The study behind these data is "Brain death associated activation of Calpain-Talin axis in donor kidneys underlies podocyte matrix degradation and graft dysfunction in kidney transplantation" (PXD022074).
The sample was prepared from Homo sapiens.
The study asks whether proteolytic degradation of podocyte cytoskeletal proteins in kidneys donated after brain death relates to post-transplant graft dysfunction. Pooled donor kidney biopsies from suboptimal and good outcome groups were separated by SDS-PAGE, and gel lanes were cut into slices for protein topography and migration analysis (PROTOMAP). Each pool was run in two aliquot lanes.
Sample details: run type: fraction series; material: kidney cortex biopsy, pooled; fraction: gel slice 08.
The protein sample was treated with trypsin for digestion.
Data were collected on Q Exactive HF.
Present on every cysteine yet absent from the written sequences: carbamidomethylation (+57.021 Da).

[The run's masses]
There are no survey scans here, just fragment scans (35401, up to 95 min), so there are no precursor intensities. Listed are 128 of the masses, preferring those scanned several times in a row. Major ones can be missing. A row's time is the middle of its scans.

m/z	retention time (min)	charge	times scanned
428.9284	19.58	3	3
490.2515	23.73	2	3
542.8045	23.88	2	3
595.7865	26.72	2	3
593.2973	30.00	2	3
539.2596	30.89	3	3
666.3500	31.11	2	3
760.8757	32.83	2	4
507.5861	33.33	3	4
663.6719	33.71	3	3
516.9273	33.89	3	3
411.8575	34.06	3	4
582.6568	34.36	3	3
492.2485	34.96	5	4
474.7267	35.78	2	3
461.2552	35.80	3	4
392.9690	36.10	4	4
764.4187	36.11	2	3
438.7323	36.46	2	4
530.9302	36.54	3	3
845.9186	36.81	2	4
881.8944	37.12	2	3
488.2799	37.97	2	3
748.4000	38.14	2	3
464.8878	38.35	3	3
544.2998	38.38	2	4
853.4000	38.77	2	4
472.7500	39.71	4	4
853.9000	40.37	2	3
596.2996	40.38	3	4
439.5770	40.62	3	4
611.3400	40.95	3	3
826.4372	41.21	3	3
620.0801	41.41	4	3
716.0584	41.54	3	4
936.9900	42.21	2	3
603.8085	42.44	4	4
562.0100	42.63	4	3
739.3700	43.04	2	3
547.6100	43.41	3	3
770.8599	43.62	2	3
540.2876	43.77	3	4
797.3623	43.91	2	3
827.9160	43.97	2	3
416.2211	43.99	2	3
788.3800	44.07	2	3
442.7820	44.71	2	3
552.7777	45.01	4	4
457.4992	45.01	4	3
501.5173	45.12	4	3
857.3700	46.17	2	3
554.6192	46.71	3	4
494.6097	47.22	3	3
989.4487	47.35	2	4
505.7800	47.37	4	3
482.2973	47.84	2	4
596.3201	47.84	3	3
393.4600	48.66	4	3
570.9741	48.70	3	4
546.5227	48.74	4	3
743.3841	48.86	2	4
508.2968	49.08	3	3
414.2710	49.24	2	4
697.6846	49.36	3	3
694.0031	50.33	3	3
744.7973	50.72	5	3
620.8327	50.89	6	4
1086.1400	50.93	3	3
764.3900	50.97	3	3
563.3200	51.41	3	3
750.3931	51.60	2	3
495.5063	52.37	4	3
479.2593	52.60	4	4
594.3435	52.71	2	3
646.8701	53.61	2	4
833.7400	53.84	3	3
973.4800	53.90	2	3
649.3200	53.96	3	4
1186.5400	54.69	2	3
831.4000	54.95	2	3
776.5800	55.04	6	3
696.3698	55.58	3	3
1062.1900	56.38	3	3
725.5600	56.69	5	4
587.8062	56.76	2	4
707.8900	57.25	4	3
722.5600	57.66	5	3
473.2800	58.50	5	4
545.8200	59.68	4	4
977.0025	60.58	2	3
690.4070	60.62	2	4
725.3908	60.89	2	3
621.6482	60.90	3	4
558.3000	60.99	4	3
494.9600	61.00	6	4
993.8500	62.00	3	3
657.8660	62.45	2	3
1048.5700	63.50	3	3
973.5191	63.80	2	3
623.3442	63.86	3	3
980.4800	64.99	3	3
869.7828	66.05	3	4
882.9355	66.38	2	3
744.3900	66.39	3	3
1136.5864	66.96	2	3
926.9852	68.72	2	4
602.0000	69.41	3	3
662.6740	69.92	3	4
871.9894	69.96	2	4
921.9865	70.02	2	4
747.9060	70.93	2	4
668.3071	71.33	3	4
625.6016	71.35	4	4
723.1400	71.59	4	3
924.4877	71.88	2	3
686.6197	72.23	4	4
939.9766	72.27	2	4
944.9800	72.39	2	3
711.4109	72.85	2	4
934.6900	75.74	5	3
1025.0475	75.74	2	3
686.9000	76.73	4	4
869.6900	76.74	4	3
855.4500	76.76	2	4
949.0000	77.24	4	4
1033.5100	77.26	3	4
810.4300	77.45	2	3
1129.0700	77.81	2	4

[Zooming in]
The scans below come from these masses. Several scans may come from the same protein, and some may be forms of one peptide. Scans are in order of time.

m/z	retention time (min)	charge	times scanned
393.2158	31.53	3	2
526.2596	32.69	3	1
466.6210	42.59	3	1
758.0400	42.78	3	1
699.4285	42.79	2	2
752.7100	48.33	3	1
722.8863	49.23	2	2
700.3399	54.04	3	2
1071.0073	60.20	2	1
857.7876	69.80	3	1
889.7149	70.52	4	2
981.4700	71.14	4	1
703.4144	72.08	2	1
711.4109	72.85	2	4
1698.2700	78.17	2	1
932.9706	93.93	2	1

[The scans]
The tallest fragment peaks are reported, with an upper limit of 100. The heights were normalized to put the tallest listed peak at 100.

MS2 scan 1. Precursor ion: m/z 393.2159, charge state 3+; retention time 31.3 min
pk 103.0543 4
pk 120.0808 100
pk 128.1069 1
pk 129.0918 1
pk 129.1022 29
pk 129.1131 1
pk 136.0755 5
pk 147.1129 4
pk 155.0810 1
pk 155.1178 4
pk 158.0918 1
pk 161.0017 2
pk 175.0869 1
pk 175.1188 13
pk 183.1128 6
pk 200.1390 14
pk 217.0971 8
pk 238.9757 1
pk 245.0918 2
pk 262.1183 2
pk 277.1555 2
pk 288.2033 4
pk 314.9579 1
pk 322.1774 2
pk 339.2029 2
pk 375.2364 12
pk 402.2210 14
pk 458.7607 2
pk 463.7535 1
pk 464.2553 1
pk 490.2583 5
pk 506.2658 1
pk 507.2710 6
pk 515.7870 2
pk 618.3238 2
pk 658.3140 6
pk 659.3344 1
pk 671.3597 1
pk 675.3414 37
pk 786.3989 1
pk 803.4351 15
Fragment assignments: 120.0808 [imm F], 675.3414 [y6], 803.4351 [y7], 402.2210 [y7^2+], 175.1188 [y1], 375.2364 [y3], 658.3140 [y6-NH3], 507.2710 [y9-NH3^2+], 490.2583 [y4], 288.2033 [y2], 262.1183 [b2], 515.7870 [y9^2+], 458.7607 [y8^2+], 618.3238 [y5], 245.0918 [b2-NH3], 158.0918 [y1-NH3], 786.3989 [y7-NH3], 671.3597 [b6-NH3], 129.1131 [imm R]
Matches: {"FNIKGQDSIR": "near certain, 99%"}
Protein: Dimethylglycine dehydrogenase, mitochondrial (DMGDH, Q9UI17)

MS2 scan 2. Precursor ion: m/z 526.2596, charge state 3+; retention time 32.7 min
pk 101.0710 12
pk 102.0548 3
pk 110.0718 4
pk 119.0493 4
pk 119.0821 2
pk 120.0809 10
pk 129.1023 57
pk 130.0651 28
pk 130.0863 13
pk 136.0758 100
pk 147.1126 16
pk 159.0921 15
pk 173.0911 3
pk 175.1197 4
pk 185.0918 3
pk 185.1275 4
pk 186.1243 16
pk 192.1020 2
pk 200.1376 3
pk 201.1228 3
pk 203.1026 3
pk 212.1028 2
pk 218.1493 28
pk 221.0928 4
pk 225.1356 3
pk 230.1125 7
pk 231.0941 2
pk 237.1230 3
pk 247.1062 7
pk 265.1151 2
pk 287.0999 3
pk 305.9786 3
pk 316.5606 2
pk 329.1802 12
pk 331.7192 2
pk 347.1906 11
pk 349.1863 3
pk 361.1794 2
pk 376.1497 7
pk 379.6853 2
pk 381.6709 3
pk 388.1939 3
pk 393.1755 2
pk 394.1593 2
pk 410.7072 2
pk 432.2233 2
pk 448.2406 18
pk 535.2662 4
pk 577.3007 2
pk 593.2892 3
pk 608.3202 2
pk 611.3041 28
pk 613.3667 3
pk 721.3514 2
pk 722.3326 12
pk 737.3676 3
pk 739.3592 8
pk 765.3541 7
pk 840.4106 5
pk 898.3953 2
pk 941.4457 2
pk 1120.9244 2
Fragment assignments: 136.0758 [imm Y], 129.1023 [y1-H2O], 218.1493 [y2], 611.3041 [y5], 448.2406 [y4], 147.1126 [y1], 186.1243 [int(GK)], 159.0921 [imm W], 130.0863 [y1-NH3], 722.3326 [y6-NH3], 329.1802 [y3-H2O], 101.0710 [imm Q], 347.1906 [y3], 739.3592 [y6], 376.1497 [int(YTE-H2O)], 230.1125 [int(TQ)], 840.4106 [y7], 221.0928 [b2], 535.2662 [b4], 349.1863 [b3], 200.1376 [y2-H2O], 185.0918 [int(TT-H2O)], 737.3676 [b6], 201.1228 [y2-NH3], 593.2892 [y5-H2O], 102.0548 [imm E], 203.1026 [int(TT)], 212.1028 [int(TQ-H2O)], 941.4457 [y8], 394.1593 [int(YTE)], 721.3514 [y6-H2O], 410.7072 [b7-H2O^2+], 361.1794 [y6-H2O^2+], 393.1755 [int(TQY)]
Matches: {"YGKWTTTQYTEAK": "near certain, 99%"}
Protein: Dimethylglycine dehydrogenase, mitochondrial (DMGDH, Q9UI17)

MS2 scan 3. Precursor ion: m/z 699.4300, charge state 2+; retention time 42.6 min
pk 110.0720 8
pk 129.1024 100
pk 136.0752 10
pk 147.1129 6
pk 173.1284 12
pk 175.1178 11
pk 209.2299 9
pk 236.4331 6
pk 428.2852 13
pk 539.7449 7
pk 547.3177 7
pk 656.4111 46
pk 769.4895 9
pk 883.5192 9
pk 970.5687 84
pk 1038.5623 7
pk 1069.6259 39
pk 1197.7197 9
Fragment assignments: 970.5687 [y9], 656.4111 [y6], 1069.6259 [y10], 428.2852 [b4], 173.1284 [a2], 175.1178 [y1], 1197.7197 [y11], 883.5192 [y8], 769.4895 [y7], 547.3177 [b11-NH3^2+]
Matches: {"SLKVSNIPVTAIR": "near certain, 99%"}
Protein: Dimethylglycine dehydrogenase, mitochondrial (DMGDH, Q9UI17)

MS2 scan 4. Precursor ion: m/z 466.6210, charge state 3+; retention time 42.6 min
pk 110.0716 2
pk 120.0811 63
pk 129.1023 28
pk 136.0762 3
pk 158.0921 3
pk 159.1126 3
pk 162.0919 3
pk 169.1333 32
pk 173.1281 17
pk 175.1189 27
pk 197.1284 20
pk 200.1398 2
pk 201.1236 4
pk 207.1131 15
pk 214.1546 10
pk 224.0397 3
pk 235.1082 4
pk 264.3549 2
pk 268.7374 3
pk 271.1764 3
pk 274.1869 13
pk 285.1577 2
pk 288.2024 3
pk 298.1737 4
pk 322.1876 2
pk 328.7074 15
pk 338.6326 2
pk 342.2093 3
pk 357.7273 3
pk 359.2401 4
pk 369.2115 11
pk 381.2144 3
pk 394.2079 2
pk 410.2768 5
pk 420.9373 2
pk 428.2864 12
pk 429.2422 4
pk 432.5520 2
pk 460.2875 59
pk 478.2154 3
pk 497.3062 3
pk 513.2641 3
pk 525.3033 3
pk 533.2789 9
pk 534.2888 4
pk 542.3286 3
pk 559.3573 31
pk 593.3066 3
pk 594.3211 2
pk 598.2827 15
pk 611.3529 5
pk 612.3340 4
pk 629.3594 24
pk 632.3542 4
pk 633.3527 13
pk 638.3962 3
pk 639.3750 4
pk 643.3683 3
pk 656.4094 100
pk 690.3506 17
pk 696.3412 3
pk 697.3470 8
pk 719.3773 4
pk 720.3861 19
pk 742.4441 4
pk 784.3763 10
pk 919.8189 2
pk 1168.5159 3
The same neutral mass as scan 3, in a different charge state and at about the same time. Recurring here: that scan's b4, y1 and y6.
Fragment assignments: 656.4094 [y6], 460.2875 [y4], 169.1333 [int(PV-CO)], 559.3573 [y5], 175.1189 [y1], 629.3594 [b6], 197.1284 [int(PV)], 173.1281 [a2], 328.7074 [y6^2+], 428.2864 [b4], 369.2115 [int(PVTA)], 611.3529 [b6-H2O], 410.2768 [b4-H2O], 742.4441 [b7], 201.1236 [b2], 612.3340 [b6-NH3], 359.2401 [y3], 429.2422 [int(KVSN)], 298.1737 [int(PVT)], 497.3062 [b5-H2O], 271.1764 [y2-NH3], 288.2024 [y2], 542.3286 [y5-NH3], 638.3962 [y6-H2O], 158.0921 [y1-NH3], 342.2093 [y3-NH3]
Matches: {"SLKVSNIPVTAIR": "near certain, 99%"}
Protein: Dimethylglycine dehydrogenase, mitochondrial (DMGDH, Q9UI17)

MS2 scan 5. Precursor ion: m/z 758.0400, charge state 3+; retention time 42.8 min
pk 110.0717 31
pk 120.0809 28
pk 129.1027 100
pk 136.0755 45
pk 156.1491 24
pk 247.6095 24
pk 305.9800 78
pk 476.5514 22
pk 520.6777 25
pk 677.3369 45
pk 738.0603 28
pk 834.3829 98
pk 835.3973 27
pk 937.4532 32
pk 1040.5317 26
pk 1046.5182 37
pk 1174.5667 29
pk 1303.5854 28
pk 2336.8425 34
Fragment assignments: 834.3829 [b6], 136.0755 [imm Y], 677.3369 [y5], 1174.5667 [b10], 1303.5854 [b11], 120.0809 [imm F]
Matches: {"RTNWFEPVGSEYKQVM(+15.99)QR at M+1": "toss-up, 60%", "another sequence or form": "toss-up, 40%"}
Protein: Dimethylglycine dehydrogenase, mitochondrial (DMGDH, Q9UI17), if the peptide is right

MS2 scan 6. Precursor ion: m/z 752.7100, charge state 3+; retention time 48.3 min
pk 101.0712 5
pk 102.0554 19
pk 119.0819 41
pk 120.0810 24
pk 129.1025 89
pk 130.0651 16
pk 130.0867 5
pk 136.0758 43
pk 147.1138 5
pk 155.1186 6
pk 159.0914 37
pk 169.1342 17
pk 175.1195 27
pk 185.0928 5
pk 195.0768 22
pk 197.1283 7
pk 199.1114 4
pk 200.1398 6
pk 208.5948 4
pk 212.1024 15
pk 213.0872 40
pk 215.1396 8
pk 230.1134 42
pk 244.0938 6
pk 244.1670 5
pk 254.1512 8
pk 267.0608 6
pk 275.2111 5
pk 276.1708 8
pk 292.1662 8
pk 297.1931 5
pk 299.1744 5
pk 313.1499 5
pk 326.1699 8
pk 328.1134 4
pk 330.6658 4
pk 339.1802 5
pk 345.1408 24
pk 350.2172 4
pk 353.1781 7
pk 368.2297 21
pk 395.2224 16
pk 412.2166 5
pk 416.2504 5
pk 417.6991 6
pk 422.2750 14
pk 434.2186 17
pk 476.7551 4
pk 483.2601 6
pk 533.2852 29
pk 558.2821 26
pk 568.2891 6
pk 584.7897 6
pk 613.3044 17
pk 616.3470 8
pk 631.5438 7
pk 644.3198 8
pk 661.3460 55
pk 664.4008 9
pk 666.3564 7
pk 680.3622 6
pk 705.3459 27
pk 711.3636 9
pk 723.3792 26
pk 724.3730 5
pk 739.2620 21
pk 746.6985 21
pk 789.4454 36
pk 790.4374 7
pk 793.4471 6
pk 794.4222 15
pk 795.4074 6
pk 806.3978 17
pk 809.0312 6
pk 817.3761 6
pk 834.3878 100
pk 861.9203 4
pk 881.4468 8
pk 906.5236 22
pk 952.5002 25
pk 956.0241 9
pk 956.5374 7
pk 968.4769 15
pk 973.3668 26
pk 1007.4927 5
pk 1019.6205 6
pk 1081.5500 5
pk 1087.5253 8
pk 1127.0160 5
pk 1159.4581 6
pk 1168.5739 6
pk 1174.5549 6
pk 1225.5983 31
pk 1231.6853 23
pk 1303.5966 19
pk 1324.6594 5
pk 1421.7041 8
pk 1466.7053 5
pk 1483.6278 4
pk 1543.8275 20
Fragment assignments: 834.3878 [b6], 661.3460 [y5], 136.0758 [imm Y], 159.0914 [imm W], 789.4454 [y6], 1225.5983 [y10], 533.2852 [y4], 705.3459 [b5], 175.1195 [y1], 558.2821 [b4], 952.5002 [y7], 120.0810 [imm F], 746.6985 [p-NH3^3+], 102.0554 [imm E], 1303.5966 [b11], 169.1342 [int(PV-CO)], 613.3044 [y10^2+], 806.3978 [a6], 434.2186 [y3], 395.2224 [y6^2+], 711.3636 [y12^2+], 644.3198 [y5-NH3], 326.1699 [int(EPV)], 1421.7041 [y12], 1087.5253 [b9], 292.1662 [int(YK)], 254.1512 [int(PVG)], 197.1283 [int(PV)], 353.1781 [b5^2+], 1168.5739 [y9], 417.6991 [b6^2+], 817.3761 [b6-NH3], 1174.5549 [b10], 584.7897 [y9^2+], 101.0712 [imm Q], 1324.6594 [y11], 1081.5500 [y8], 476.7551 [y7^2+], 861.9203 [b14^2+]
Matches: {"RTNWFEPVGSEYKQVMQR at M+1": "near certain, 99%"}
Protein: Dimethylglycine dehydrogenase, mitochondrial (DMGDH, Q9UI17)

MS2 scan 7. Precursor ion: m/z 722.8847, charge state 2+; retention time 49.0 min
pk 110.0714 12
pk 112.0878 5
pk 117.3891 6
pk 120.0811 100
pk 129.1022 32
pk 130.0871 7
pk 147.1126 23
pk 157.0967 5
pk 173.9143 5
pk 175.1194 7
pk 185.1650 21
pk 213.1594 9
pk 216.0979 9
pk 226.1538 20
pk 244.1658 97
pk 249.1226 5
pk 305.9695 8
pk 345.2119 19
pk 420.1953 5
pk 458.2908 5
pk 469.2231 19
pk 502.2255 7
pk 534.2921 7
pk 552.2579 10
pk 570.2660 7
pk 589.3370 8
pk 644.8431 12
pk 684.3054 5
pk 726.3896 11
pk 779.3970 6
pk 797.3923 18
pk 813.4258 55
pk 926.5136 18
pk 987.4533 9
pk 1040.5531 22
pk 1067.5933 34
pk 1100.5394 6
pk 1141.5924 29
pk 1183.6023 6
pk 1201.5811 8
Fragment assignments: 120.0811 [imm F], 244.1658 [y2], 813.4258 [y7], 129.1022 [a2], 1141.5924 [y10], 147.1126 [y1], 1040.5531 [y9], 226.1538 [y2-H2O], 345.2119 [y3], 469.2231 [int(ISHM)], 926.5136 [y8], 110.0714 [imm H], 644.8431 [y11^2+], 726.3896 [y6], 216.0979 [int(TN)], 987.4533 [b9], 589.3370 [y5], 1201.5811 [b11], 502.2255 [b5-NH3], 130.0871 [y1-NH3], 1183.6023 [b11-H2O], 1100.5394 [b10], 249.1226 [int(FT)], 157.0967 [b2], 458.2908 [y4]
Matches: {"VGFTNISHMLTPK": "near certain, 99%"}
Protein: Dimethylglycine dehydrogenase, mitochondrial (DMGDH, Q9UI17)

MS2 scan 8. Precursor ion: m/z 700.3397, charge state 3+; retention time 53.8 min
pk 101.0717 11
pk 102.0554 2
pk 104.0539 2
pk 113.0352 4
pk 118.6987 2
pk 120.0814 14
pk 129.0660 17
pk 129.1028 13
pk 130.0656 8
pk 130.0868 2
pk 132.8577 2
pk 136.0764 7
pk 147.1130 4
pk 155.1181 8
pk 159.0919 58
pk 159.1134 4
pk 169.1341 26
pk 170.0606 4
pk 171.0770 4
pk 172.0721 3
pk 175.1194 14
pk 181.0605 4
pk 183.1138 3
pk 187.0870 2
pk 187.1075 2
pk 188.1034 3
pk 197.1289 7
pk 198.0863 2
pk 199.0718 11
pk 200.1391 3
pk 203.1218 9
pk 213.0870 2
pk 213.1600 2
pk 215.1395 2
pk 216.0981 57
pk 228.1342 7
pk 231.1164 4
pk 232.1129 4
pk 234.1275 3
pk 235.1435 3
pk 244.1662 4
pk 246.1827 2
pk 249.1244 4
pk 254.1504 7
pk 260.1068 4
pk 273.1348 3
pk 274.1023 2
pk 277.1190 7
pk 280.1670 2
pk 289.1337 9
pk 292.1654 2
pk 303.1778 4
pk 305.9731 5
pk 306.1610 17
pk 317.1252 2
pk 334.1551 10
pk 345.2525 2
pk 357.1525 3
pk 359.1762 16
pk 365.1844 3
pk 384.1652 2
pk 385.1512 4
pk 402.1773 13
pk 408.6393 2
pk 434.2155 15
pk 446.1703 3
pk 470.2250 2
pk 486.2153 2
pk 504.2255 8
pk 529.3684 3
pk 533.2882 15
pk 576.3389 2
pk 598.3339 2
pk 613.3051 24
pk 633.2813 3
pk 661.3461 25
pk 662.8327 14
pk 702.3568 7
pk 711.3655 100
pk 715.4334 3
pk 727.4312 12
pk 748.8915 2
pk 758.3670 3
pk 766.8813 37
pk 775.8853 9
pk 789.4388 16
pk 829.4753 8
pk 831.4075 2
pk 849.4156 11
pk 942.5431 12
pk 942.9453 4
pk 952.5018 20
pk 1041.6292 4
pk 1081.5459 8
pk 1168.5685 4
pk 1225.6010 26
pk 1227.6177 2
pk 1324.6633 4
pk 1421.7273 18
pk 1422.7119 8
Fragment assignments: 711.3655 [y12^2+], 159.0919 [imm W], 216.0981 [b2], 766.8813 [y13-H2O^2+], 1225.6010 [y10], 169.1341 [int(PV-CO)], 661.3461 [y5], 613.3051 [y10^2+], 952.5018 [y7], 1421.7273 [y12], 306.1610 [int(WF-CO)], 359.1762 [int(QVM)], 789.4388 [y6], 434.2155 [y3], 533.2882 [y4], 662.8327 [y11^2+], 175.1194 [y1], 120.0814 [imm F], 402.1773 [b3], 849.4156 [y14^2+], 199.0718 [b2-NH3], 101.0717 [imm Q], 334.1551 [int(WF)], 775.8853 [y13^2+], 203.1218 [int(VM-CO)], 1081.5459 [y8], 254.1504 [int(PVG)], 228.1342 [int(QV)], 277.1190 [int(FE)], 136.0764 [imm Y], 702.3568 [y12-H2O^2+], 197.1289 [int(PV)], 303.1778 [y2], 385.1512 [b3-NH3], 1168.5685 [y9], 232.1129 [int(MQ-CO)], 231.1164 [int(VM)], 249.1244 [int(FE-CO)], 1324.6633 [y11], 260.1068 [int(MQ)], 188.1034 [a2], 200.1391 [int(QV-CO)], 292.1654 [int(YK)], 384.1652 [b3-H2O], 198.0863 [b2-H2O], 102.0554 [imm E], 274.1023 [int(GSE)], 470.2250 [int(PVGSE)], 104.0539 [imm M]
Matches: {"TNWFEPVGSEYKQVMQR": "near certain, 99%"}
Protein: Dimethylglycine dehydrogenase, mitochondrial (DMGDH, Q9UI17)

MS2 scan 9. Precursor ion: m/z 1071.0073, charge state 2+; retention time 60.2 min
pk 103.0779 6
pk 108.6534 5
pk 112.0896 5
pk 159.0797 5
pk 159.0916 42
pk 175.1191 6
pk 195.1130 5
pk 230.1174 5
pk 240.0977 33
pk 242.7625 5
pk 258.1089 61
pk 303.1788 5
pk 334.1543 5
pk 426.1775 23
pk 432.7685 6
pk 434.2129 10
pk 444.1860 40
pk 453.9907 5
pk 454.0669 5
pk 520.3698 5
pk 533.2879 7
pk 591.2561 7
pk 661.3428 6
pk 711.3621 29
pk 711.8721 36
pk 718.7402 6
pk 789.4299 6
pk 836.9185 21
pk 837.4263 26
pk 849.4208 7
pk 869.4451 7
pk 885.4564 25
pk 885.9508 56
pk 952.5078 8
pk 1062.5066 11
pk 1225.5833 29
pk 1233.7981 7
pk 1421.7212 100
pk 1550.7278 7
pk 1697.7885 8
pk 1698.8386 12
Compared with scan 8, the neutral mass is about 42.00 Da heavier. Shared peaks include that scan's y4, y5, y6, y7, y10, y12, y12^2+ and y14^2+. Shifted by that mass: scan 8's b2 to 258.1089, b3 to 444.1860.
Fragment assignments: 1421.7212 [y12], 258.1089 [b2], 159.0916 [imm W], 444.1860 [b3], 240.0977 [b2-H2O], 711.3621 [y12^2+], 1225.5833 [y10], 426.1775 [b3-H2O], 1062.5066 [p-NH3^2+], 434.2129 [y3], 952.5078 [y7], 591.2561 [b4], 849.4208 [y14^2+], 533.2879 [y4], 175.1191 [y1], 789.4299 [y6], 661.3428 [y5], 334.1543 [int(WF)], 303.1788 [y2], 230.1174 [a2]
Matches: {"(+42.01)-TNWFEPVGSEYKQVMQR": "very likely, 85%", "another sequence or form": "long shot, 15%"}
Protein: Dimethylglycine dehydrogenase, mitochondrial (DMGDH, Q9UI17)

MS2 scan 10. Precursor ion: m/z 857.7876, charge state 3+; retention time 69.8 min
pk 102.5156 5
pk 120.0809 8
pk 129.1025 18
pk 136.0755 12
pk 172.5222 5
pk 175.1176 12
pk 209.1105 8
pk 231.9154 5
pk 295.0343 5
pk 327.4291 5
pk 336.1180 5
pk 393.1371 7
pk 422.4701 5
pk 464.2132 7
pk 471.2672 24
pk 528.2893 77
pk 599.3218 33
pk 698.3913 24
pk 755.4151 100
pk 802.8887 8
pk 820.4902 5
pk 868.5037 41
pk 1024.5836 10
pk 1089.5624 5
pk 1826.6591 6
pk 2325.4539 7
Fragment assignments: 755.4151 [y8], 528.2893 [y5], 868.5037 [y9], 599.3218 [y6], 698.3913 [y7], 471.2672 [y4], 136.0755 [imm Y], 175.1176 [y1], 1024.5836 [y11], 802.8887 [b15^2+], 393.1371 [b4], 1089.5624 [b10], 336.1180 [int(GYD)]
Matches: {"GGYDVEIKNITDELGVLGVAGPQAR": "very likely, 90%"}
Protein: Dimethylglycine dehydrogenase, mitochondrial (DMGDH, Q9UI17)

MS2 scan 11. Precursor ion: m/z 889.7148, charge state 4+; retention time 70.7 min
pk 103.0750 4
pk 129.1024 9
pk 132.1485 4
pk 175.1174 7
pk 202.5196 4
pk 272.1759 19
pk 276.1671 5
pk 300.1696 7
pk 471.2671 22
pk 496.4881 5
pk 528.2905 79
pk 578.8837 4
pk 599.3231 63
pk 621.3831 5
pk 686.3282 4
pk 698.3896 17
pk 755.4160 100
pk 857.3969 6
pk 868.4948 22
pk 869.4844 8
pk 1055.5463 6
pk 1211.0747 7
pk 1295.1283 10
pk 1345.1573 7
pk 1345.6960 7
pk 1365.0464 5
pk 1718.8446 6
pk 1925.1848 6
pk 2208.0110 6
Against scan 10, this peptide measures about 984.49 Da heavier. Recurring here: scan 10's y1, y4, y5, y6, y7, y8 and y9. Moved by the same mass, divided by the ion's charge: that scan's b15^2+ to 1295.1283 (b23^2+ here).
Fragment assignments: 755.4160 [y8], 528.2905 [y5], 599.3231 [y6], 471.2671 [y4], 868.4948 [y9], 272.1759 [a2], 698.3896 [y7], 1295.1283 [b23^2+], 300.1696 [b2], 175.1174 [y1], 1718.8446 [b15], 857.3969 [b7]
Matches: {"WIEEEAVKGGYDVEIKNITDELGVLGVAGPQAR": "very likely, 90%"}
Protein: Dimethylglycine dehydrogenase, mitochondrial (DMGDH, Q9UI17)

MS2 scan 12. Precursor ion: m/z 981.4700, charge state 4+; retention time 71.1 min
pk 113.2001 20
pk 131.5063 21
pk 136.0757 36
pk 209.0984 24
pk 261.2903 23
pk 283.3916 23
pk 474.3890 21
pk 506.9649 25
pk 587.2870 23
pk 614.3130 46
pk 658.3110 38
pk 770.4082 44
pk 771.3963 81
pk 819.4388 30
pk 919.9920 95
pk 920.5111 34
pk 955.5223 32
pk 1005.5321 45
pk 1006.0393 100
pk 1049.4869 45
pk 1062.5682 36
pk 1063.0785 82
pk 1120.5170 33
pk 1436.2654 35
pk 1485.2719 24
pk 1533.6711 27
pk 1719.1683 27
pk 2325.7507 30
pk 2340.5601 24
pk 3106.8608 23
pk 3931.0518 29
Fragment assignments: 771.3963 [b7], 1049.4869 [b9], 658.3110 [b6], 136.0757 [imm Y], 1120.5170 [b10]
Matches: {"REDSVALYDAIMNAGQEEGIDNFGTYAM(+15.99)NALRLEK at M+2": "long shot, 30%", "REDSVALYDAIM(+15.99)NAGQEEGIDNFGTYAMNALRLEK at M+2": "long shot, 20%", "another sequence or form": "toss-up, 50%"}
The fragments leave the site open.
Protein: Dimethylglycine dehydrogenase, mitochondrial (DMGDH, Q9UI17), if the peptide is right

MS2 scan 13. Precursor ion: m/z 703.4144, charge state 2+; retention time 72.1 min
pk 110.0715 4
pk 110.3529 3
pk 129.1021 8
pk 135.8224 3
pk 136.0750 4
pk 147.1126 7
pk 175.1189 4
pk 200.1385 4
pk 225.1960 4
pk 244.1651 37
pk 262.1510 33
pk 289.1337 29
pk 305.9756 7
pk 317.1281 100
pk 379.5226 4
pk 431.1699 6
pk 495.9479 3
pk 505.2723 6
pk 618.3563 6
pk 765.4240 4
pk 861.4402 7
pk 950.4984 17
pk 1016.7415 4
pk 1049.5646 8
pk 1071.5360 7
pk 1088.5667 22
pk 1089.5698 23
Fragment assignments: 244.1651 [y2], 950.4984 [b8], 129.1021 [y1-H2O], 1049.5646 [b9], 147.1126 [y1], 618.3563 [b5], 505.2723 [b4], 765.4240 [b6], 225.1960 [a2], 110.0715 [imm H]
Matches: {"(+26.02)-LLDHLFANVIPK": "very likely, 85%", "another sequence or form": "long shot, 15%"}
Protein: Dimethylglycine dehydrogenase, mitochondrial (DMGDH, Q9UI17)

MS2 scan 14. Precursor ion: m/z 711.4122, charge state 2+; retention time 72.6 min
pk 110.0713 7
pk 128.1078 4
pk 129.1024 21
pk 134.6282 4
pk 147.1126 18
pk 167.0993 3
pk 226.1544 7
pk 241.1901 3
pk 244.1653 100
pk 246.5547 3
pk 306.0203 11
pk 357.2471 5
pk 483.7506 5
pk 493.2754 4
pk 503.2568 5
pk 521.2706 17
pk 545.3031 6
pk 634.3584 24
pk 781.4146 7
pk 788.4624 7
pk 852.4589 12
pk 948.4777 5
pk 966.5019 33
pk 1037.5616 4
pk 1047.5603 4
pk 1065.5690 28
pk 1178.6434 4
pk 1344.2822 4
Relative to scan 13, the neutral mass is about 16.00 Da heavier. Shared peaks include scan 13's y1 and y2. Moved by the same mass: that scan's b4 to 521.2706, b5 to 634.3584, b6 to 781.4146, b8 to 966.5019, b9 to 1065.5690.
Fragment assignments: 244.1653 [y2], 966.5019 [b8], 1065.5690 [b9], 634.3584 [b5], 129.1024 [y1-H2O], 147.1126 [y1], 521.2706 [b4], 852.4589 [b7], 110.0713 [imm H], 226.1544 [y2-H2O], 781.4146 [b6], 788.4624 [y7], 503.2568 [b4-H2O], 357.2471 [y3], 948.4777 [b8-H2O], 483.7506 [b8^2+], 128.1078 [a1], 1047.5603 [b9-H2O], 1178.6434 [b10], 493.2754 [a4], 241.1901 [a2]
Matches: {"(+42.01)-LLDHLFANVIPK": "very likely, 85%", "another sequence or form": "long shot, 15%"}
Protein: Dimethylglycine dehydrogenase, mitochondrial (DMGDH, Q9UI17)

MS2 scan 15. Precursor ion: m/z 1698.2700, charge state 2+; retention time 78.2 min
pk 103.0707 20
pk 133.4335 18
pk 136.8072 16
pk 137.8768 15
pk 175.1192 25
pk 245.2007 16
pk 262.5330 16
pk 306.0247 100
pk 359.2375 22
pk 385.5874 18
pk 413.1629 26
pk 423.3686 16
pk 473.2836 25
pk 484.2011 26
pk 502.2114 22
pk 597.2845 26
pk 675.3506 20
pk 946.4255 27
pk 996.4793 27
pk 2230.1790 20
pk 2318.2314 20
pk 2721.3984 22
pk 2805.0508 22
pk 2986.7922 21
Fragment assignments: 996.4793 [y9], 946.4255 [b9-H2O], 484.2011 [b5-H2O], 413.1629 [b4-H2O], 597.2845 [b6-H2O], 473.2836 [y4], 175.1192 [y1], 502.2114 [b5], 359.2375 [y3], 675.3506 [y6]
Matches: {"EDSVALYDAIM(+15.99)NAGQEEGIDNFGTYAMNALR at M+1": "toss-up, 50%", "another sequence or form": "toss-up, 50%"}
Protein: Dimethylglycine dehydrogenase, mitochondrial (DMGDH, Q9UI17), if the peptide is right

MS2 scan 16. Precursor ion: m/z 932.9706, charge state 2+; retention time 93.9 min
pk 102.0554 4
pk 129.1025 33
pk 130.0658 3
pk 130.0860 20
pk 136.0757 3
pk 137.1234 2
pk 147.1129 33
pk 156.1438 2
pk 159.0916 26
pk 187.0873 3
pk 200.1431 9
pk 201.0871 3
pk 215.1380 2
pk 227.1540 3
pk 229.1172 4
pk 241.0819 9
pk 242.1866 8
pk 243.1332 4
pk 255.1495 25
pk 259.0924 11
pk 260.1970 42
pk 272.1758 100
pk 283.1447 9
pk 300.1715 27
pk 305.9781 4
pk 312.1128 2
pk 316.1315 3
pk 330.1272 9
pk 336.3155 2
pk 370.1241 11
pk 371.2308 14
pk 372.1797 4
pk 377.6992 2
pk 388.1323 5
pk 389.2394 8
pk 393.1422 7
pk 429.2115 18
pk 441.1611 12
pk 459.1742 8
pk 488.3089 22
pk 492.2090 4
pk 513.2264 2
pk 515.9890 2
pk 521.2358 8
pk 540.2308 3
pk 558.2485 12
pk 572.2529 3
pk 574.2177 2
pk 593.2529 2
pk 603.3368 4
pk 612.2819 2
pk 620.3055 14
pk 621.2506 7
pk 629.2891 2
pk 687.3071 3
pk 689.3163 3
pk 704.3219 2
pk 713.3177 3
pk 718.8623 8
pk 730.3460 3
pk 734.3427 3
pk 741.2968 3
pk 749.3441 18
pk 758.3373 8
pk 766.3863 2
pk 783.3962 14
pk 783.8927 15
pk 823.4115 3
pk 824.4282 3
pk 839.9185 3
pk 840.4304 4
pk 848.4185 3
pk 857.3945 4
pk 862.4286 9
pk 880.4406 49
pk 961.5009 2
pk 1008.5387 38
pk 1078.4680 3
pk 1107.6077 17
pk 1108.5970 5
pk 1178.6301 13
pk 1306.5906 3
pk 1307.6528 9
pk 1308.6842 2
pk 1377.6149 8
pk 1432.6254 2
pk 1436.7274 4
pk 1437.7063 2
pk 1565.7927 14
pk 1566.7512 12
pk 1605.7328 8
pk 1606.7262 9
Fragment assignments: 272.1758 [a2], 880.4406 [y8], 260.1970 [y2], 1008.5387 [y9], 129.1025 [y1-H2O], 147.1129 [y1], 300.1715 [b2], 159.0916 [imm W], 488.3089 [y4], 130.0860 [y1-NH3], 429.2115 [b3], 1107.6077 [y10], 783.8927 [y14^2+ isotope], 371.2308 [y3-H2O], 783.3962 [y14^2+], 1565.7927 [y14], 1178.6301 [y11], 558.2485 [b4], 370.1241 [int(EEE-H2O)], 259.0924 [int(EE)], 241.0819 [int(EE-H2O)], 330.1272 [int(EEA)], 1606.7262 [b14 isotope], 862.4286 [y8-H2O], 1605.7328 [b14], 1377.6149 [b12], 389.2394 [y3], 459.1742 [int(EEEA)], 758.3373 [b6], 718.8623 [y13^2+], 242.1866 [y2-H2O], 393.1422 [int(GGYD)], 388.1323 [int(EEE)], 857.3945 [b7], 229.1172 [int(VE)], 603.3368 [y5], 102.0554 [imm E], 1436.7274 [y13], 243.1332 [int(IE)], 823.4115 [y7], 136.0757 [imm Y], 839.9185 [y15^2+], 201.0871 [int(EA)], 687.3071 [b5], 730.3460 [b13-NH3^2+], 689.3163 [b12^2+], 766.3863 [y6], 215.1380 [int(IE-CO)]
Matches: {"WIEEEAVKGGYDVEIK": "near certain, 99%"}
Protein: Dimethylglycine dehydrogenase, mitochondrial (DMGDH, Q9UI17)

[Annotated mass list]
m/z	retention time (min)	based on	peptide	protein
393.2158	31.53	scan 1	FNIKGQDSIR	DMGDH
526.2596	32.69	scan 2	YGKWTTTQYTEAK	DMGDH
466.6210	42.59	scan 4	SLKVSNIPVTAIR	DMGDH
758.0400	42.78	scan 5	RTNWFEPVGSEYKQVM(+15.99)QR at M+1 (uncertain)	DMGDH, if the peptide is right
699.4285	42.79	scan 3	SLKVSNIPVTAIR	DMGDH
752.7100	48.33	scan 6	RTNWFEPVGSEYKQVMQR at M+1	DMGDH
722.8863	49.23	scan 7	VGFTNISHMLTPK	DMGDH
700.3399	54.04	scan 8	TNWFEPVGSEYKQVMQR	DMGDH
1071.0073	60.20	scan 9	(+42.01)-TNWFEPVGSEYKQVMQR	DMGDH
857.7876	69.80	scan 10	GGYDVEIKNITDELGVLGVAGPQAR	DMGDH
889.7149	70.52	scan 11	WIEEEAVKGGYDVEIKNITDELGVLGVAGPQAR	DMGDH
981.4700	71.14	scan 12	REDSVALYDAIMNAGQEEGIDNFGTYAM(+15.99)NALRLEK at M+2 (only a guess)	DMGDH, if the peptide is right
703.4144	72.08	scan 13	(+26.02)-LLDHLFANVIPK	DMGDH
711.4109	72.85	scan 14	(+42.01)-LLDHLFANVIPK	DMGDH
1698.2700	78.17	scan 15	EDSVALYDAIM(+15.99)NAGQEEGIDNFGTYAMNALR at M+1 (uncertain)	DMGDH, if the peptide is right
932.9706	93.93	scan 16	WIEEEAVKGGYDVEIK	DMGDH

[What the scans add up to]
- Scans 1, 2, 3, 4, 6, 7, 8, 9, 10, 11, 13, 14 and 16: 10 peptides of Dimethylglycine dehydrogenase, mitochondrial (DMGDH, Q9UI17). These scans cover residues 432-444, 511-528, 540-574, 606-638 and 661-673 of its 866 residues. Scans 5, 12 and 15 may belong here too.